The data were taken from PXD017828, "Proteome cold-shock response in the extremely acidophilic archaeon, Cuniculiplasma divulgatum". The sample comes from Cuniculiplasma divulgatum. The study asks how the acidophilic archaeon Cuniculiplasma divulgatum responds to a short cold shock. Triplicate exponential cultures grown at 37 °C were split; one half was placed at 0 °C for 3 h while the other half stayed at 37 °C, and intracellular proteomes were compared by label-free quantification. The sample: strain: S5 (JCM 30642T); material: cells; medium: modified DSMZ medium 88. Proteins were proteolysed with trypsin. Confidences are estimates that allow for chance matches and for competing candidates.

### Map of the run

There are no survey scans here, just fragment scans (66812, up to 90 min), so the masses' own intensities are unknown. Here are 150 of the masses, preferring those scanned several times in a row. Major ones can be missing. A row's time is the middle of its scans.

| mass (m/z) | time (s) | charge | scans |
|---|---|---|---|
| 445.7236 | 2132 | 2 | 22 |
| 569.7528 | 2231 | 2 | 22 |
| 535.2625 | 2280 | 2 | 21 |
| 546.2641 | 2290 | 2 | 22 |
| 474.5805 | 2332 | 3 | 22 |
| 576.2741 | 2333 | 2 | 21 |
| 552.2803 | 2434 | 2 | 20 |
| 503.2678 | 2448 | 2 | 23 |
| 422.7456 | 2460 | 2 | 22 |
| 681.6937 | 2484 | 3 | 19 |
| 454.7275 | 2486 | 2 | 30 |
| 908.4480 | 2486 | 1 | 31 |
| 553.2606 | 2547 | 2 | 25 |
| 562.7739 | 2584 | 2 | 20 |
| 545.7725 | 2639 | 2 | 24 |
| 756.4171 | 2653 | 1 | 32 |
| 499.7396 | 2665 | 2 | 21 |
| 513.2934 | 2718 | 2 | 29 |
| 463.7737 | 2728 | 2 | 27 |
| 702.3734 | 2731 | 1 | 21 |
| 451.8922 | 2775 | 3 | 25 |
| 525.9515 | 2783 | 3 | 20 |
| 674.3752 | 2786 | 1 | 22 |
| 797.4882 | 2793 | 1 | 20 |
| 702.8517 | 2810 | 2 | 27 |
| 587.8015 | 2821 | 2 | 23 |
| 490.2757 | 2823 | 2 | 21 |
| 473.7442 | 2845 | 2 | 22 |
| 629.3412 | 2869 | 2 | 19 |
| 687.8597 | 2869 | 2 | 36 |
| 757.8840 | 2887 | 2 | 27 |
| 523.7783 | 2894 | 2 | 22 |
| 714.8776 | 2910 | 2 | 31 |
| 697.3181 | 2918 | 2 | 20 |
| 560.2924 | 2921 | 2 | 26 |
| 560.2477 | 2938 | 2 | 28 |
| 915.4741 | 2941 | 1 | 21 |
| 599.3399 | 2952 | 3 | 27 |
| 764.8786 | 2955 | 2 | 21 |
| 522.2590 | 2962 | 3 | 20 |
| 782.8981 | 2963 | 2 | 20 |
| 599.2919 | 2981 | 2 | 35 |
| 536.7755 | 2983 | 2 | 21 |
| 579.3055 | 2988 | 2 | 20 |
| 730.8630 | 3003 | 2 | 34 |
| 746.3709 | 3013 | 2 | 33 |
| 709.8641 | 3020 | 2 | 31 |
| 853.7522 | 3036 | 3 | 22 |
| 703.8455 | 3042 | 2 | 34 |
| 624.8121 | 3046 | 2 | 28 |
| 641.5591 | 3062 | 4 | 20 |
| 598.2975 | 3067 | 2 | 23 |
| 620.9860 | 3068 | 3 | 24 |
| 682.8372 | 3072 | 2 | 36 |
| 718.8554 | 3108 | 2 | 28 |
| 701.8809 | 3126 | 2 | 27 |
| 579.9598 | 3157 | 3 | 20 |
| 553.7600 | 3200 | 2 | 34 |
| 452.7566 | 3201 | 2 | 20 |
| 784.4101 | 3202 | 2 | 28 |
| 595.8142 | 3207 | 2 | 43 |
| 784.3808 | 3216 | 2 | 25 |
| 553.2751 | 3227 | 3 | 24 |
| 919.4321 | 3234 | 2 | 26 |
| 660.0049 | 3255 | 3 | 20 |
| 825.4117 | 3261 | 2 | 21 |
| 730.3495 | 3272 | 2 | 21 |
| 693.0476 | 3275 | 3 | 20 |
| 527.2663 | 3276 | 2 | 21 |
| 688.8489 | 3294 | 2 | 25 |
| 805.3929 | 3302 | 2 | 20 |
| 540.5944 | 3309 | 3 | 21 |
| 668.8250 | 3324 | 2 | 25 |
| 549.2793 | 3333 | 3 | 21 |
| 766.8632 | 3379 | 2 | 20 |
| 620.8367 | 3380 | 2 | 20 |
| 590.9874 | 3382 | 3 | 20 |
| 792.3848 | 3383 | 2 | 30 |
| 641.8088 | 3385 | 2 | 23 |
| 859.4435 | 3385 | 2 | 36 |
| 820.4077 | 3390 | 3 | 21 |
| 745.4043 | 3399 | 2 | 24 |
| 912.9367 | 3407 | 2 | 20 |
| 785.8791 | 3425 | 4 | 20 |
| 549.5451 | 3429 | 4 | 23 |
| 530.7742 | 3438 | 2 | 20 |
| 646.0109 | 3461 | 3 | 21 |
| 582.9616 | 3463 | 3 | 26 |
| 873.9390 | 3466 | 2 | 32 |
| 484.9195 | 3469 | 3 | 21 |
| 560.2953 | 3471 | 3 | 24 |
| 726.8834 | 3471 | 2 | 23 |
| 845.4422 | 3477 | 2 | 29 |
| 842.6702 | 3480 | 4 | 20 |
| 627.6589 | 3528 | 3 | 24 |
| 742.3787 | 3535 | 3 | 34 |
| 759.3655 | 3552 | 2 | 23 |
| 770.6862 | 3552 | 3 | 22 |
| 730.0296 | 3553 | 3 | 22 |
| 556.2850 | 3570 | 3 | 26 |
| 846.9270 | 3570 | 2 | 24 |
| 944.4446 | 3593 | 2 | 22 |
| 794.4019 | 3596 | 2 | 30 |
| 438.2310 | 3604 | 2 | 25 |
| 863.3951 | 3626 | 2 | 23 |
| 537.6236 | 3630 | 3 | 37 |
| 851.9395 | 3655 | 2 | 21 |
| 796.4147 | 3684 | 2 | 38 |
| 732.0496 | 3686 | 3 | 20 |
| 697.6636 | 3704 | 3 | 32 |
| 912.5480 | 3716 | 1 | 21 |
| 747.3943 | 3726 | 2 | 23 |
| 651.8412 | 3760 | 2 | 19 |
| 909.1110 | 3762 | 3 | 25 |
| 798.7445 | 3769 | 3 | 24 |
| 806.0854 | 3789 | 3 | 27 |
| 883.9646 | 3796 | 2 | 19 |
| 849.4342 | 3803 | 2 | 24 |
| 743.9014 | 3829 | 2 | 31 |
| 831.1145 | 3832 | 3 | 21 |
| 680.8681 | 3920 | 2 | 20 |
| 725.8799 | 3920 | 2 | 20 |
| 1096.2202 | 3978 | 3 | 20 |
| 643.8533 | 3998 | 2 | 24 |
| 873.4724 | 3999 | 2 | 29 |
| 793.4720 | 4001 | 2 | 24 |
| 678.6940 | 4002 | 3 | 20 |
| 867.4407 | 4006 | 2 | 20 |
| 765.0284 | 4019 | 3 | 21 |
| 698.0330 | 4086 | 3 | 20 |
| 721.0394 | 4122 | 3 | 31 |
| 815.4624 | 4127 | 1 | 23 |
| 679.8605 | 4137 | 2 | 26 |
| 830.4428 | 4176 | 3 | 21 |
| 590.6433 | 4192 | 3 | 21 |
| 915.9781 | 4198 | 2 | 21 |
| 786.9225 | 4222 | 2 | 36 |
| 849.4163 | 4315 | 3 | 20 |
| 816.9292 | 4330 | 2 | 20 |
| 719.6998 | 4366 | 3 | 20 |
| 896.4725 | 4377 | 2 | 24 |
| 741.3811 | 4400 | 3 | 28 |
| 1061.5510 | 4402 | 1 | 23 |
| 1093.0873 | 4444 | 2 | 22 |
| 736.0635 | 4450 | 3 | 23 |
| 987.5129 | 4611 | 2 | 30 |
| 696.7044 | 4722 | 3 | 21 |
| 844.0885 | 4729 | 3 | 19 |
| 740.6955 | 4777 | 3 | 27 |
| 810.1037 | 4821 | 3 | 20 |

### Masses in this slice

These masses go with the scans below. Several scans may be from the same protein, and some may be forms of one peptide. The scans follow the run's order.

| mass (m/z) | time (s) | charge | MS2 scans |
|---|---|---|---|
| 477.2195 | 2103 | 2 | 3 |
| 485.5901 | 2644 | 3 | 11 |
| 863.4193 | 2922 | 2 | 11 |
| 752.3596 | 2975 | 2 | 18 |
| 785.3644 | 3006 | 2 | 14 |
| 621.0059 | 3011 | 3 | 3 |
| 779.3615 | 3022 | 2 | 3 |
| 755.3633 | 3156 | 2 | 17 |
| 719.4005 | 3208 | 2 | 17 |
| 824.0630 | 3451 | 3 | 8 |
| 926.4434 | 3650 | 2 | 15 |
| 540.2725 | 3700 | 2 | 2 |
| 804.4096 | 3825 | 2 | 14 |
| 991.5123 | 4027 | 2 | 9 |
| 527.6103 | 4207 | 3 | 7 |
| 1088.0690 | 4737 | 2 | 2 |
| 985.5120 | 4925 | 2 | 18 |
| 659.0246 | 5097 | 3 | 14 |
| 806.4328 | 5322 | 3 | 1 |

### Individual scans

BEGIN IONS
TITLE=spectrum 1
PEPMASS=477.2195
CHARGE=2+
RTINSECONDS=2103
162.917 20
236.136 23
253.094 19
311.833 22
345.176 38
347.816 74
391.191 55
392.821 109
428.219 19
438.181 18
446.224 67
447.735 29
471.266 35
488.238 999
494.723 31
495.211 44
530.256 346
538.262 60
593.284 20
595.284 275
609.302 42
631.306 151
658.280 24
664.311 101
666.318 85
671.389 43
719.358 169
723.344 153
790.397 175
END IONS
Assignments: 391.191 is y_3; 538.262 is y_4; 595.284 is y_5; 666.318 is y_6; 723.344 is y_7
Best hit: ETGAGFSER [99%]
Protein: Isopentenyl-diphosphate delta-isomerase (fni, A0A1N5S2H7)

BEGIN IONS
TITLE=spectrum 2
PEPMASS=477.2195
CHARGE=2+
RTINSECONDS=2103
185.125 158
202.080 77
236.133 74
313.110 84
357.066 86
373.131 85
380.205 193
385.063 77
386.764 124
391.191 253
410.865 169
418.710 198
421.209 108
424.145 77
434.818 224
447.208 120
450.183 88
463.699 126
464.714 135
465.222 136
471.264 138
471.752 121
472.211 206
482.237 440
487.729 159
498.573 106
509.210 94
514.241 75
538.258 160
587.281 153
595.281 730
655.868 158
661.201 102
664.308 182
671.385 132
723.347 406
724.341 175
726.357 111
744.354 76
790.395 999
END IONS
Same precursor as scan 1 and at about the same time. Shared peaks include scan 1's y_3, y_4, y_5 and y_7.
Assignments: 391.191 is y_3; 538.258 is y_4; 595.281 is y_5; 723.347 is y_7
Best hit: ETGAGFSER [99%]
Protein: Isopentenyl-diphosphate delta-isomerase (fni, A0A1N5S2H7)

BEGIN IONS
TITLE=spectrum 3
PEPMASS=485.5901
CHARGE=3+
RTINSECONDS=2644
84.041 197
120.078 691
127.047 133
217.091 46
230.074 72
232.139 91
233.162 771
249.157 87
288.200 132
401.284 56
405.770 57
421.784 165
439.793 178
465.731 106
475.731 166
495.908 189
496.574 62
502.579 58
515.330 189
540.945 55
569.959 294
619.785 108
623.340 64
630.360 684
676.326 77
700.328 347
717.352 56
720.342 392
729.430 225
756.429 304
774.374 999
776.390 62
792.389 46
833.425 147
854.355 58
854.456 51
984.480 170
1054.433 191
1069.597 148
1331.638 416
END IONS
Assignments: 288.200 is y_2; 630.360 is y_5; 729.430 is y_6; 1069.597 is y_9
Best hit: EAANPDKVENVLR [90%]
Protein: Peptidase M20 domain-containing protein 2 (CSP5_1595, A0A1N5W2L3)

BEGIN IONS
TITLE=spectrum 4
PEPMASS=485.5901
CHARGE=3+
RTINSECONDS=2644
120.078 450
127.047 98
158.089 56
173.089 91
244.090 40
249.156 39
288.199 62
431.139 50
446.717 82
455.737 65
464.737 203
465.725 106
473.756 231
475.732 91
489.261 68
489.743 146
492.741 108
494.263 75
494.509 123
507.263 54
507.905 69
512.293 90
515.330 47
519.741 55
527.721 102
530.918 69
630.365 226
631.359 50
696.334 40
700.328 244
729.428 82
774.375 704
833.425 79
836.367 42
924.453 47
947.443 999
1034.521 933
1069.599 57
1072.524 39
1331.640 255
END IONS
Same precursor as scan 3 and at about the same time. The peaks in common include that scan's y_2, y_5, y_6 and y_9.
Assignments: 288.199 is y_2; 630.365 is y_5; 729.428 is y_6; 1069.599 is y_9
Best hit: EAANPDKVENVLR [90%]
Protein: Peptidase M20 domain-containing protein 2 (CSP5_1595, A0A1N5W2L3)

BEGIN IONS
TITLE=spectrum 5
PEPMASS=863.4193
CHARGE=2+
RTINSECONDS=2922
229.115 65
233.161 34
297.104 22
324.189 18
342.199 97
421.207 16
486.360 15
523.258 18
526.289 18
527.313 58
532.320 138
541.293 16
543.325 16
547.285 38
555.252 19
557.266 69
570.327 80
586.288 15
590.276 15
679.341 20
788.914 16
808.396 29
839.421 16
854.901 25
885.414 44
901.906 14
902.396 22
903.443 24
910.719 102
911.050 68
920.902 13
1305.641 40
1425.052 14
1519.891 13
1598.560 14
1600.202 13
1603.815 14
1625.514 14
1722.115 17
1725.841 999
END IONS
Assignments: 679.341 is y_7; 1305.641 is y_13; 421.207 is b_4; 854.901 is precursor-17^2+; 1725.841 is precursor
Best hit: VYGTPSEEAIGPYAGSK [60%]
Protein: Peptidase M20 domain-containing protein 2 (CSP5_1595, A0A1N5W2L3), if the peptide is right

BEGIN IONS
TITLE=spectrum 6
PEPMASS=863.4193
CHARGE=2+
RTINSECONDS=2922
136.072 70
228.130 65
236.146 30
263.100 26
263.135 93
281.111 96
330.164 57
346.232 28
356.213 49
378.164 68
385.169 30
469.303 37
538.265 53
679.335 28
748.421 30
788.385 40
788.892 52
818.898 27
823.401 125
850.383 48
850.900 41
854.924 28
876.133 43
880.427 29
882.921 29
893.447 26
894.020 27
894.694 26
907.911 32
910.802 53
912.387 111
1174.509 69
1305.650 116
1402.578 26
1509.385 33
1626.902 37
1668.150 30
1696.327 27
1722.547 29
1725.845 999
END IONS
Assignments: 679.335 is y_7; 1305.650 is y_13; 263.135 is b_2; 854.924 is precursor-17^2+
Best hit: VYGTPSEEAIGPYAGSK [60%]
Protein: Peptidase M20 domain-containing protein 2 (CSP5_1595, A0A1N5W2L3), if the peptide is right

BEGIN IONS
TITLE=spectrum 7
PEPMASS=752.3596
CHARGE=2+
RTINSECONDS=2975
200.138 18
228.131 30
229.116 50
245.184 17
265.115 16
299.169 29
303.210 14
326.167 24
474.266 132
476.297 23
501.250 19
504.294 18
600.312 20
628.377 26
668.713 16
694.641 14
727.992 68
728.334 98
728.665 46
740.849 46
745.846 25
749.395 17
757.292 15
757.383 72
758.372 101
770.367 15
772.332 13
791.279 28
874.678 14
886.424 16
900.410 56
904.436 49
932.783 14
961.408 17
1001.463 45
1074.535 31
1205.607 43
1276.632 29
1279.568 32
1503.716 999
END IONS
Assignments: 757.383 is y_7; 886.424 is y_8; 1001.463 is y_9; 265.115 is a_2
Best hit: EYPLDEPAEDAVR [85%]
Protein: prolyl oligopeptidase (CSP5_0260, A0A1N5SK18)

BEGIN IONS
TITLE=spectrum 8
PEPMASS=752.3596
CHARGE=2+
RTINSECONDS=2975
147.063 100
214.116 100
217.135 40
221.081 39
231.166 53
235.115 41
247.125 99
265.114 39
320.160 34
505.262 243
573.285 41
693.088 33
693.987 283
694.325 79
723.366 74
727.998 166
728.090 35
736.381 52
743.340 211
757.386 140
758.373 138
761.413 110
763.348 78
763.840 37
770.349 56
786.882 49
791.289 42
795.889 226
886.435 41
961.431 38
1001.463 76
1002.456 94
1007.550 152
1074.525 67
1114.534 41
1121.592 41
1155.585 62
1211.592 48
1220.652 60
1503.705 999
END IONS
The same precursor as scan 7 and at about the same time. The peaks in common include that scan's y_7, y_8 and y_9.
Assignments: 757.386 is y_7; 886.435 is y_8; 1001.463 is y_9; 1114.534 is y_10; 1211.592 is y_11; 265.114 is a_2; 743.340 is precursor-18^2+; 1503.705 is precursor
Best hit: EYPLDEPAEDAVR [90%]
Protein: prolyl oligopeptidase (CSP5_0260, A0A1N5SK18)

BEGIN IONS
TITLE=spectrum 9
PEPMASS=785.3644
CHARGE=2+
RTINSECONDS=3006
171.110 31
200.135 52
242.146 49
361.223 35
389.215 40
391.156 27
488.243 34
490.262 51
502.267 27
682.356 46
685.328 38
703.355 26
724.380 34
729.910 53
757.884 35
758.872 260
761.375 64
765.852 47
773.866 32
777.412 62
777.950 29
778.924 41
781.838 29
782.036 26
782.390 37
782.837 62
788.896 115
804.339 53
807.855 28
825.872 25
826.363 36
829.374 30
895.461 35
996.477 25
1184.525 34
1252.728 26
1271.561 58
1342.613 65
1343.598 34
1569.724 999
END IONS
Assignments: 826.363 is y_8; 996.477 is y_10; 1184.525 is y_12; 1271.561 is y_13; 1342.613 is y_14; 1569.724 is precursor
Best hit: NIASGMGLSGEAYGDK [90%]
Protein: prolyl oligopeptidase (CSP5_0260, A0A1N5SK18)

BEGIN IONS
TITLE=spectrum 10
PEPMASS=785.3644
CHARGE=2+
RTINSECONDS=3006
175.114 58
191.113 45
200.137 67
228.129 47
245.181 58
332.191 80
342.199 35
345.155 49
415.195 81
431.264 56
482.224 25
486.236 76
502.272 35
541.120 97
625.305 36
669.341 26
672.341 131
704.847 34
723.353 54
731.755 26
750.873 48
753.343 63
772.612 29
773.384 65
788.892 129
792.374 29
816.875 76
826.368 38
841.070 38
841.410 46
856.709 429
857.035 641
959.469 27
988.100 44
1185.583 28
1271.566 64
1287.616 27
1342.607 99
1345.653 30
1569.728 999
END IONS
Same precursor as scan 9 and at about the same time. Recurring here: that scan's y_8, y_13 and y_14.
Assignments: 482.224 is y_4; 826.368 is y_8; 1271.566 is y_13; 1342.607 is y_14; 200.137 is a_2; 1569.728 is precursor
Best hit: NIASGMGLSGEAYGDK [90%]
Protein: prolyl oligopeptidase (CSP5_0260, A0A1N5SK18)

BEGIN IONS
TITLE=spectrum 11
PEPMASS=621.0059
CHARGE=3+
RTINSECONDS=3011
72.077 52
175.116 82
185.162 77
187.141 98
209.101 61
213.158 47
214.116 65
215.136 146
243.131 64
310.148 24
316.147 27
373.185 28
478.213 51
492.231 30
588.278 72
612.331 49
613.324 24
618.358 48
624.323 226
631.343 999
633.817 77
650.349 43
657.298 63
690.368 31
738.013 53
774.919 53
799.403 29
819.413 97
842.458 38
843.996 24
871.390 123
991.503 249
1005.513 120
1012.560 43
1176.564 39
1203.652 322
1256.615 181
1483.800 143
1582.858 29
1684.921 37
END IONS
Assignments: 175.116 is y_1; 774.919 is y_17^2+; 214.116 is b_2; 1582.858 is b_18-17
Best hit: VNVNGGAIAIGHPLGATGSR [60%]
Protein: Acetyl-CoA C-acetyltransferase (CPM_1816, A0A1N5WKH7), if the peptide is right

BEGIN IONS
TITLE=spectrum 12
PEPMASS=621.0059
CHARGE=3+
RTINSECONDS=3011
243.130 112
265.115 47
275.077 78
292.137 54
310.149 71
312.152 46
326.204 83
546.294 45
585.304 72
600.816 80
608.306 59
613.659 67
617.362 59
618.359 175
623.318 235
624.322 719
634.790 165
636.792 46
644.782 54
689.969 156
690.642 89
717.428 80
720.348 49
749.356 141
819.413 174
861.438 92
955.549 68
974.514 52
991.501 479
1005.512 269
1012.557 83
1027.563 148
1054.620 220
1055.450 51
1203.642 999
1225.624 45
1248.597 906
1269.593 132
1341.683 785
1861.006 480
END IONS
Assignments: 1861.006 is precursor
Best hit: VNVNGGAIAIGHPLGATGSR [40%]; FGRPPLKTRNGSFIDR [5%]
Different peptides fit this precursor.
Protein: Acetyl-CoA C-acetyltransferase (CPM_1816, A0A1N5WKH7), if the peptide is right

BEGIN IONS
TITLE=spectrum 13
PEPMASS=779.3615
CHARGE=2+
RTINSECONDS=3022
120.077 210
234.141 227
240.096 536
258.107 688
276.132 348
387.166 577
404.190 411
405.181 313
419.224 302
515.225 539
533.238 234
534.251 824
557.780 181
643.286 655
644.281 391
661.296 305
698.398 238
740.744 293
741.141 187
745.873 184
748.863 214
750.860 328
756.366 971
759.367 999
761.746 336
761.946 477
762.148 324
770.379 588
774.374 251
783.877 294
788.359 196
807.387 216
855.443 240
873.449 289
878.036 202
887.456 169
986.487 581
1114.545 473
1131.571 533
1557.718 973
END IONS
Assignments: no ion series assigned
Best hit: no reliable match

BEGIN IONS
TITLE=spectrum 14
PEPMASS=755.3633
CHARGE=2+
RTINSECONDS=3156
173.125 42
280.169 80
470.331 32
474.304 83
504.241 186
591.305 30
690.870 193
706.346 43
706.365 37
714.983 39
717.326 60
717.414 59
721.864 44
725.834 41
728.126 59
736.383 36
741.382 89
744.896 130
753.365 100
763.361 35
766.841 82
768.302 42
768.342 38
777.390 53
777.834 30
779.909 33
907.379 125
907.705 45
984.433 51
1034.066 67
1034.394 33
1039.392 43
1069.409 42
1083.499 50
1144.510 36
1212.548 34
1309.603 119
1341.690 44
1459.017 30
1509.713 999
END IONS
Assignments: 591.305 is y_5; 706.346 is y_6; 984.433 is y_8; 1083.499 is y_9; 1212.548 is y_10; 1309.603 is y_11; 280.169 is b_3-18; 1509.713 is precursor
Best hit: SIPEVDYDSIDTR [90%]
Protein: Isopentenyl-diphosphate delta-isomerase (fni, A0A1N5S2H7)

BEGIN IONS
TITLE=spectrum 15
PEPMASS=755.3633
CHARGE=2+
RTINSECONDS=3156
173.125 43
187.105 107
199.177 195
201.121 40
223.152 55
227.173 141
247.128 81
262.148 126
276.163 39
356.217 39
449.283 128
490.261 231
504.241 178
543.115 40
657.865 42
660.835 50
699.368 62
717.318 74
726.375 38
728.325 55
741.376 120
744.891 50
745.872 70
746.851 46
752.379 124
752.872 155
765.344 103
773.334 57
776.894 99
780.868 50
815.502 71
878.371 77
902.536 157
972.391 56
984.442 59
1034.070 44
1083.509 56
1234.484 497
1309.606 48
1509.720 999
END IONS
Same precursor as scan 14 and at about the same time. Recurring here: scan 14's y_8, y_9 and y_11.
Assignments: 984.442 is y_8; 1083.509 is y_9; 1309.606 is y_11; 201.121 is b_2; 746.851 is precursor-17^2+; 1509.720 is precursor
Best hit: SIPEVDYDSIDTR [90%]
Protein: Isopentenyl-diphosphate delta-isomerase (fni, A0A1N5S2H7)

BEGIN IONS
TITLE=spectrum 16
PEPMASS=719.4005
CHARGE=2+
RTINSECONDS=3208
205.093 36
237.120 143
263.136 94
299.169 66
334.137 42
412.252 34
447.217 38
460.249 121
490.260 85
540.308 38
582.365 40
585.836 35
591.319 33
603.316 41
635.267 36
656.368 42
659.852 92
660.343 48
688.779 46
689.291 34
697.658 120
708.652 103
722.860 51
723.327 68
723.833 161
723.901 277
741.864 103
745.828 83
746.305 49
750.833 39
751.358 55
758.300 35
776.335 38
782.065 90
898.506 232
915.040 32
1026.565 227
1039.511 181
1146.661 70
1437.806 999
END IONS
Assignments: 447.217 is y_4; 898.506 is y_8; 1026.565 is y_10; 299.169 is b_3; 412.252 is b_4; 540.308 is b_6; 656.368 is y_6-17; 1437.806 is precursor
Best hit: LANIGAPQLIGQDK [90%]
Protein: Isopentenyl-diphosphate delta-isomerase (fni, A0A1N5S2H7)

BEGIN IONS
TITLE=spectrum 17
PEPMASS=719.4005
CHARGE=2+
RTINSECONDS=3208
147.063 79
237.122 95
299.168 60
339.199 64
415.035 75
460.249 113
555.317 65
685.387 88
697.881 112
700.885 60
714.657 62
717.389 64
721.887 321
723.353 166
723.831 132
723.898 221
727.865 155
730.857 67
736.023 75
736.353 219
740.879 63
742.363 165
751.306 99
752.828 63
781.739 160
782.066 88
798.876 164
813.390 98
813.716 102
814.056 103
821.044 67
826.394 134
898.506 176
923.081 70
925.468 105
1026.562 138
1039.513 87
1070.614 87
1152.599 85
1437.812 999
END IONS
Same precursor as scan 16 and at about the same time. Shared peaks include that scan's b_3, y_8 and y_10.
Assignments: 898.506 is y_8; 1026.562 is y_10; 299.168 is b_3; 1437.812 is precursor
Best hit: LANIGAPQLIGQDK [60%]
Protein: Isopentenyl-diphosphate delta-isomerase (fni, A0A1N5S2H7), if the peptide is right

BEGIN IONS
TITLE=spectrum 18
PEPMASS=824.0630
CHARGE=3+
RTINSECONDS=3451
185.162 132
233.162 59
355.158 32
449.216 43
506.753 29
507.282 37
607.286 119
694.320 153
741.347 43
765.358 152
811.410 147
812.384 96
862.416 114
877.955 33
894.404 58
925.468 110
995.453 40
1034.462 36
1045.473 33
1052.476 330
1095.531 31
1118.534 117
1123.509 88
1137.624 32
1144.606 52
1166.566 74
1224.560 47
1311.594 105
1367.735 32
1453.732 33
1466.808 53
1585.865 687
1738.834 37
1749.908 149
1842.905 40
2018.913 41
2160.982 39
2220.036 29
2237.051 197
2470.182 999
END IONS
Assignments: no ion series assigned
Best hit: unassigned

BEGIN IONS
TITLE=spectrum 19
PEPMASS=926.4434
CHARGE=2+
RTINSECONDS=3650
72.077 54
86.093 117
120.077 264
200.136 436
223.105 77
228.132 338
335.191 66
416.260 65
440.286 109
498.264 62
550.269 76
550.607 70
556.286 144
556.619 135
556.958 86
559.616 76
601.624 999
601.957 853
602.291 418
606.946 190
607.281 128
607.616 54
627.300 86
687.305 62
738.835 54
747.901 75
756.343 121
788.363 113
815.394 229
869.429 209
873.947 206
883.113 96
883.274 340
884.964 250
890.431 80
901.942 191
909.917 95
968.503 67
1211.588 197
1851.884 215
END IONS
Assignments: no ion series assigned
Best hit: none found

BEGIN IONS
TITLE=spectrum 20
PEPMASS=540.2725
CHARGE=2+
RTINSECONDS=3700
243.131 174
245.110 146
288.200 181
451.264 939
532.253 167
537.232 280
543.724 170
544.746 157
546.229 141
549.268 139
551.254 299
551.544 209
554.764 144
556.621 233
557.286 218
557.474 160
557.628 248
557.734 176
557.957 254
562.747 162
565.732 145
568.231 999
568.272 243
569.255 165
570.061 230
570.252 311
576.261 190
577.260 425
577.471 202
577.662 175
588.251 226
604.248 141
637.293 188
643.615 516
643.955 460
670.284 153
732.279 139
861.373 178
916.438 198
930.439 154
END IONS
Assignments: no ion series assigned
Best hit: no confident match

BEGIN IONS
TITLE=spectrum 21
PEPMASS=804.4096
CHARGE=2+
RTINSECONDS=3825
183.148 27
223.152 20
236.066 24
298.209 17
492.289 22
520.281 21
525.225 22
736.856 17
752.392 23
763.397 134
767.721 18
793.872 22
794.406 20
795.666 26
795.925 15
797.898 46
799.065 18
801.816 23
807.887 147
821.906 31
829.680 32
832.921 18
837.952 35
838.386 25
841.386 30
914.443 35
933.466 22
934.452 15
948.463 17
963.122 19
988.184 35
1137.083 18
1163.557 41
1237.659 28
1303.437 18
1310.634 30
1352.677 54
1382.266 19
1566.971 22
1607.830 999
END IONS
Assignments: 933.466 is y_9; 1163.557 is y_11; 1310.634 is y_12; 298.209 is b_3; 1607.830 is precursor
Best hit: IALFETSGSDEGILR [60%]
Protein: prolyl oligopeptidase (CSP5_0260, A0A1N5SK18), if the peptide is right

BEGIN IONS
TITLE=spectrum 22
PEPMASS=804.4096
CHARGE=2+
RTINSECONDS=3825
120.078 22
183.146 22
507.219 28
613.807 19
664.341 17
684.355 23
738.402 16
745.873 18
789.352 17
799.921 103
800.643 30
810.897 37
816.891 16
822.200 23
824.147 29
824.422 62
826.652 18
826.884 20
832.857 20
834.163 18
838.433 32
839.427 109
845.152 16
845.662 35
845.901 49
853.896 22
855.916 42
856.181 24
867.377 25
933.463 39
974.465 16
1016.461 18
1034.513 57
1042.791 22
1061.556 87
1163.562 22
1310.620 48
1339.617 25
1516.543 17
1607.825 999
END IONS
Assignments: 933.463 is y_9; 1034.513 is y_10; 1163.562 is y_11; 1310.620 is y_12; 684.355 is y_6-18; 1607.825 is precursor; 120.078 is F immonium
Best hit: IALFETSGSDEGILR [90%]
Protein: prolyl oligopeptidase (CSP5_0260, A0A1N5SK18)

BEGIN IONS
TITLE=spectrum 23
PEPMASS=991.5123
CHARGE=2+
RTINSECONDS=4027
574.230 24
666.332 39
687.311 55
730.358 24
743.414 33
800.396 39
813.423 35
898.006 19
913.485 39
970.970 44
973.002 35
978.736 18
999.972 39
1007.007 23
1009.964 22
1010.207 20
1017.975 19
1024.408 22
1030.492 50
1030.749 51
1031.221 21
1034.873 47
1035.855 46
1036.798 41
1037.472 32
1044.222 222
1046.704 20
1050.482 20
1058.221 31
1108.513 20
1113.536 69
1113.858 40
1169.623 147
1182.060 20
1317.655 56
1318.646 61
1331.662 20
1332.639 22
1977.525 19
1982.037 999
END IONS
Assignments: 743.414 is y_7; 1169.623 is y_11; 813.423 is b_8; 1982.037 is precursor
Best hit: NAWLSAGLPETVPGVTVDR [60%]
Protein: Acetyl-CoA C-acetyltransferase (CPM_1816, A0A1N5WKH7), if the peptide is right

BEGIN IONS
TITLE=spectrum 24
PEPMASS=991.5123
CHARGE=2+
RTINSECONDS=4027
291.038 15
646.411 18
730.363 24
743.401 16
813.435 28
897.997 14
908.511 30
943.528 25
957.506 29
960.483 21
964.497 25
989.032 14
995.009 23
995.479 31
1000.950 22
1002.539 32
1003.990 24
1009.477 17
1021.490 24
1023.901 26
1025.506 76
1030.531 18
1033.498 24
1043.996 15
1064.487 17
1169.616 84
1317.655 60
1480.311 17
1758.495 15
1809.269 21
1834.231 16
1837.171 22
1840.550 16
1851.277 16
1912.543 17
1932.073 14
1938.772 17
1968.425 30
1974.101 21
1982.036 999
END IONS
Assignments: 743.401 is y_7; 943.528 is y_9; 1169.616 is y_11; 813.435 is b_8; 1021.490 is b_10-18; 1982.036 is precursor
Best hit: NAWLSAGLPETVPGVTVDR [60%]
Protein: Acetyl-CoA C-acetyltransferase (CPM_1816, A0A1N5WKH7), if the peptide is right

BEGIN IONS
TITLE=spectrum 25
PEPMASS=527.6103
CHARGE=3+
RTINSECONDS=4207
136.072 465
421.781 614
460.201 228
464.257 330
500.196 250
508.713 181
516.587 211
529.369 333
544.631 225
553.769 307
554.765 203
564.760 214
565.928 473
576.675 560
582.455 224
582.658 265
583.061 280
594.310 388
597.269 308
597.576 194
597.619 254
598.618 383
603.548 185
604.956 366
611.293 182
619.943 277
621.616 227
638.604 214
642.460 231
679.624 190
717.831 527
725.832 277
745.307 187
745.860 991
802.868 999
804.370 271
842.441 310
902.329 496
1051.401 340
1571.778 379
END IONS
Assignments: no ion series assigned
Best hit: EKIDYLMELIDAK [45%]
Protein: Isopentenyl-diphosphate delta-isomerase (fni, A0A1N5S2H7), if the peptide is right

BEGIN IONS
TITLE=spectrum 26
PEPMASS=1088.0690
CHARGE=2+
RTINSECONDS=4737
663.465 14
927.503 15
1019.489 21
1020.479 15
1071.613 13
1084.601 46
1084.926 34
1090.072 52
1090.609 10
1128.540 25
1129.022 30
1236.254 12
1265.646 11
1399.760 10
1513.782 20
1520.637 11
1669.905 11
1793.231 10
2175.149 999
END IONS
Assignments: 1399.760 is y_13; 1513.782 is y_14; 1669.905 is y_16; 2175.149 is precursor
Best hit: SFTVAGVNPVEMLTGPIDVTK [60%]
Protein: Acetyl-CoA C-acetyltransferase (CPM_1816, A0A1N5WKH7), if the peptide is right

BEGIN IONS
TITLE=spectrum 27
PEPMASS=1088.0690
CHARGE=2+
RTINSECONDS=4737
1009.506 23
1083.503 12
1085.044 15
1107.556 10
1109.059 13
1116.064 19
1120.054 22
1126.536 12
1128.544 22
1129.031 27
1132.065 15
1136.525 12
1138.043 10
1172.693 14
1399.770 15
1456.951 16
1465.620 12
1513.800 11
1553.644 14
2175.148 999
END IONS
Assignments: 1399.770 is y_13; 1513.800 is y_14; 2175.148 is precursor
Best hit: SFTVAGVNPVEMLTGPIDVTK [60%]
Protein: Acetyl-CoA C-acetyltransferase (CPM_1816, A0A1N5WKH7), if the peptide is right

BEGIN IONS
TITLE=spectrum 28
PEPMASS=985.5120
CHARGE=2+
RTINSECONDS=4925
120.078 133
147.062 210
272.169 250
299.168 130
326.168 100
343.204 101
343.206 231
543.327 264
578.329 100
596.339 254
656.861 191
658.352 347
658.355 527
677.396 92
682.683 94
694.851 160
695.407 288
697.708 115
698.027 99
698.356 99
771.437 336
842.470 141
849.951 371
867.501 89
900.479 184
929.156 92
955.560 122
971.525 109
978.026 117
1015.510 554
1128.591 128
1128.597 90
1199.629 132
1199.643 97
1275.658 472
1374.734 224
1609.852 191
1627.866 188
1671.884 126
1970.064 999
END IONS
Assignments: no ion series assigned
Best hit: no reliable match

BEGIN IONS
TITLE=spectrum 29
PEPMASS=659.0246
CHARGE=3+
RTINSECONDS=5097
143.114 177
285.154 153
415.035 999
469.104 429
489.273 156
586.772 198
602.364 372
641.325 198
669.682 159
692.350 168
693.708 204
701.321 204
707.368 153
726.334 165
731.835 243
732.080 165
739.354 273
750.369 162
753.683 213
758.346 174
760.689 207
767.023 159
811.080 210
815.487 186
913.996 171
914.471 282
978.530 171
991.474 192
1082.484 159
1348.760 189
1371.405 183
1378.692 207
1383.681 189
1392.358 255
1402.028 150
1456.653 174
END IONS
Assignments: 489.273 is y_4; 602.364 is y_5; 815.487 is y_7; 978.530 is y_8; 285.154 is b_3
Best hit: GINALDAAVATYNVINSLR [90%]
Protein: Peptidase M20 domain-containing protein 2 (CSP5_1595, A0A1N5W2L3)

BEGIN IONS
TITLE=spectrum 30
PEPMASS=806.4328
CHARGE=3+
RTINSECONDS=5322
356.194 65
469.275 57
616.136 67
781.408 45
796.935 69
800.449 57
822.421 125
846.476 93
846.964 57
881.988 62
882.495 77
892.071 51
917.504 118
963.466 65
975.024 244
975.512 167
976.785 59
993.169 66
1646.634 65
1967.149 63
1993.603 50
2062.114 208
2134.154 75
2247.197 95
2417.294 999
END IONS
Assignments: 796.935 is y_14^2+; 846.476 is y_15^2+; 881.988 is y_16^2+; 917.504 is y_17^2+; 975.024 is y_18^2+; 2062.114 is y_19; 2247.197 is y_21; 356.194 is b_4; 469.275 is b_5; 800.449 is y_7-17; 2417.294 is precursor; 882.495 is y_16^2+ iso1
Best hit: GINALDAAVATYNVINSLRGWAK [90%]
Protein: Peptidase M20 domain-containing protein 2 (CSP5_1595, A0A1N5W2L3)

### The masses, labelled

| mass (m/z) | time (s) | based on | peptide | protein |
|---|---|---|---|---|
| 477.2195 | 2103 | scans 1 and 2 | ETGAGFSER | fni |
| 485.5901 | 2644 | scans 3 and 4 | EAANPDKVENVLR | Peptidase M20 domain-containing protein 2 (A0A1N5W2L3) |
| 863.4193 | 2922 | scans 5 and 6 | VYGTPSEEAIGPYAGSK (uncertain) | Peptidase M20 domain-containing protein 2 (A0A1N5W2L3), if the peptide is right |
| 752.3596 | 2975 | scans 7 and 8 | EYPLDEPAEDAVR | prolyl oligopeptidase (A0A1N5SK18) |
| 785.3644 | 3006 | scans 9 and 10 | NIASGMGLSGEAYGDK | prolyl oligopeptidase (A0A1N5SK18) |
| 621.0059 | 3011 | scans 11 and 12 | VNVNGGAIAIGHPLGATGSR (uncertain) | Acetyl-CoA C-acetyltransferase (A0A1N5WKH7), if the peptide is right |
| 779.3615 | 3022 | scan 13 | unknown | - |
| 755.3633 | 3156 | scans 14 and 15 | SIPEVDYDSIDTR | fni |
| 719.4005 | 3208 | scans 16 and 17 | LANIGAPQLIGQDK | fni |
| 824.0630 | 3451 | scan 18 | unknown | - |
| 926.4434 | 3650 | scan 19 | unknown | - |
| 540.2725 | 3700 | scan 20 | unknown | - |
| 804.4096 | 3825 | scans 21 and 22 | IALFETSGSDEGILR | prolyl oligopeptidase (A0A1N5SK18) |
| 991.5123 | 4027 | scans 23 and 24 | NAWLSAGLPETVPGVTVDR (uncertain) | Acetyl-CoA C-acetyltransferase (A0A1N5WKH7), if the peptide is right |
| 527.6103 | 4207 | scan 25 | EKIDYLMELIDAK (only a guess) | fni, if the peptide is right |
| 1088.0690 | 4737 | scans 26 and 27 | SFTVAGVNPVEMLTGPIDVTK (uncertain) | Acetyl-CoA C-acetyltransferase (A0A1N5WKH7), if the peptide is right |
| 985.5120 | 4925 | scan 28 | unknown | - |
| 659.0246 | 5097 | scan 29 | GINALDAAVATYNVINSLR | Peptidase M20 domain-containing protein 2 (A0A1N5W2L3) |
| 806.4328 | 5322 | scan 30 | GINALDAAVATYNVINSLRGWAK | Peptidase M20 domain-containing protein 2 (A0A1N5W2L3) |

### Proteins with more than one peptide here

- Scans 1, 2, 14, 15 and 16: 3 peptides of Isopentenyl-diphosphate delta-isomerase (fni, A0A1N5S2H7). These scans cover residues 34-46, 118-131 and 190-198 of its 352 residues. Scans 17 and 25 may belong here too.
- Scans 3, 4, 29 and 30: 3 peptides of Peptidase M20 domain-containing protein 2 (CSP5_1595, A0A1N5W2L3). These scans cover residues 183-205 and 345-357 of its 391 residues. Scans 5 and 6 may belong here too.
- Scans 7, 8, 9, 10 and 22: 3 peptides of prolyl oligopeptidase (CSP5_0260, A0A1N5SK18). These scans cover residues 98-112, 169-184 and 245-257 of its 588 residues. Scan 21 may belong here too.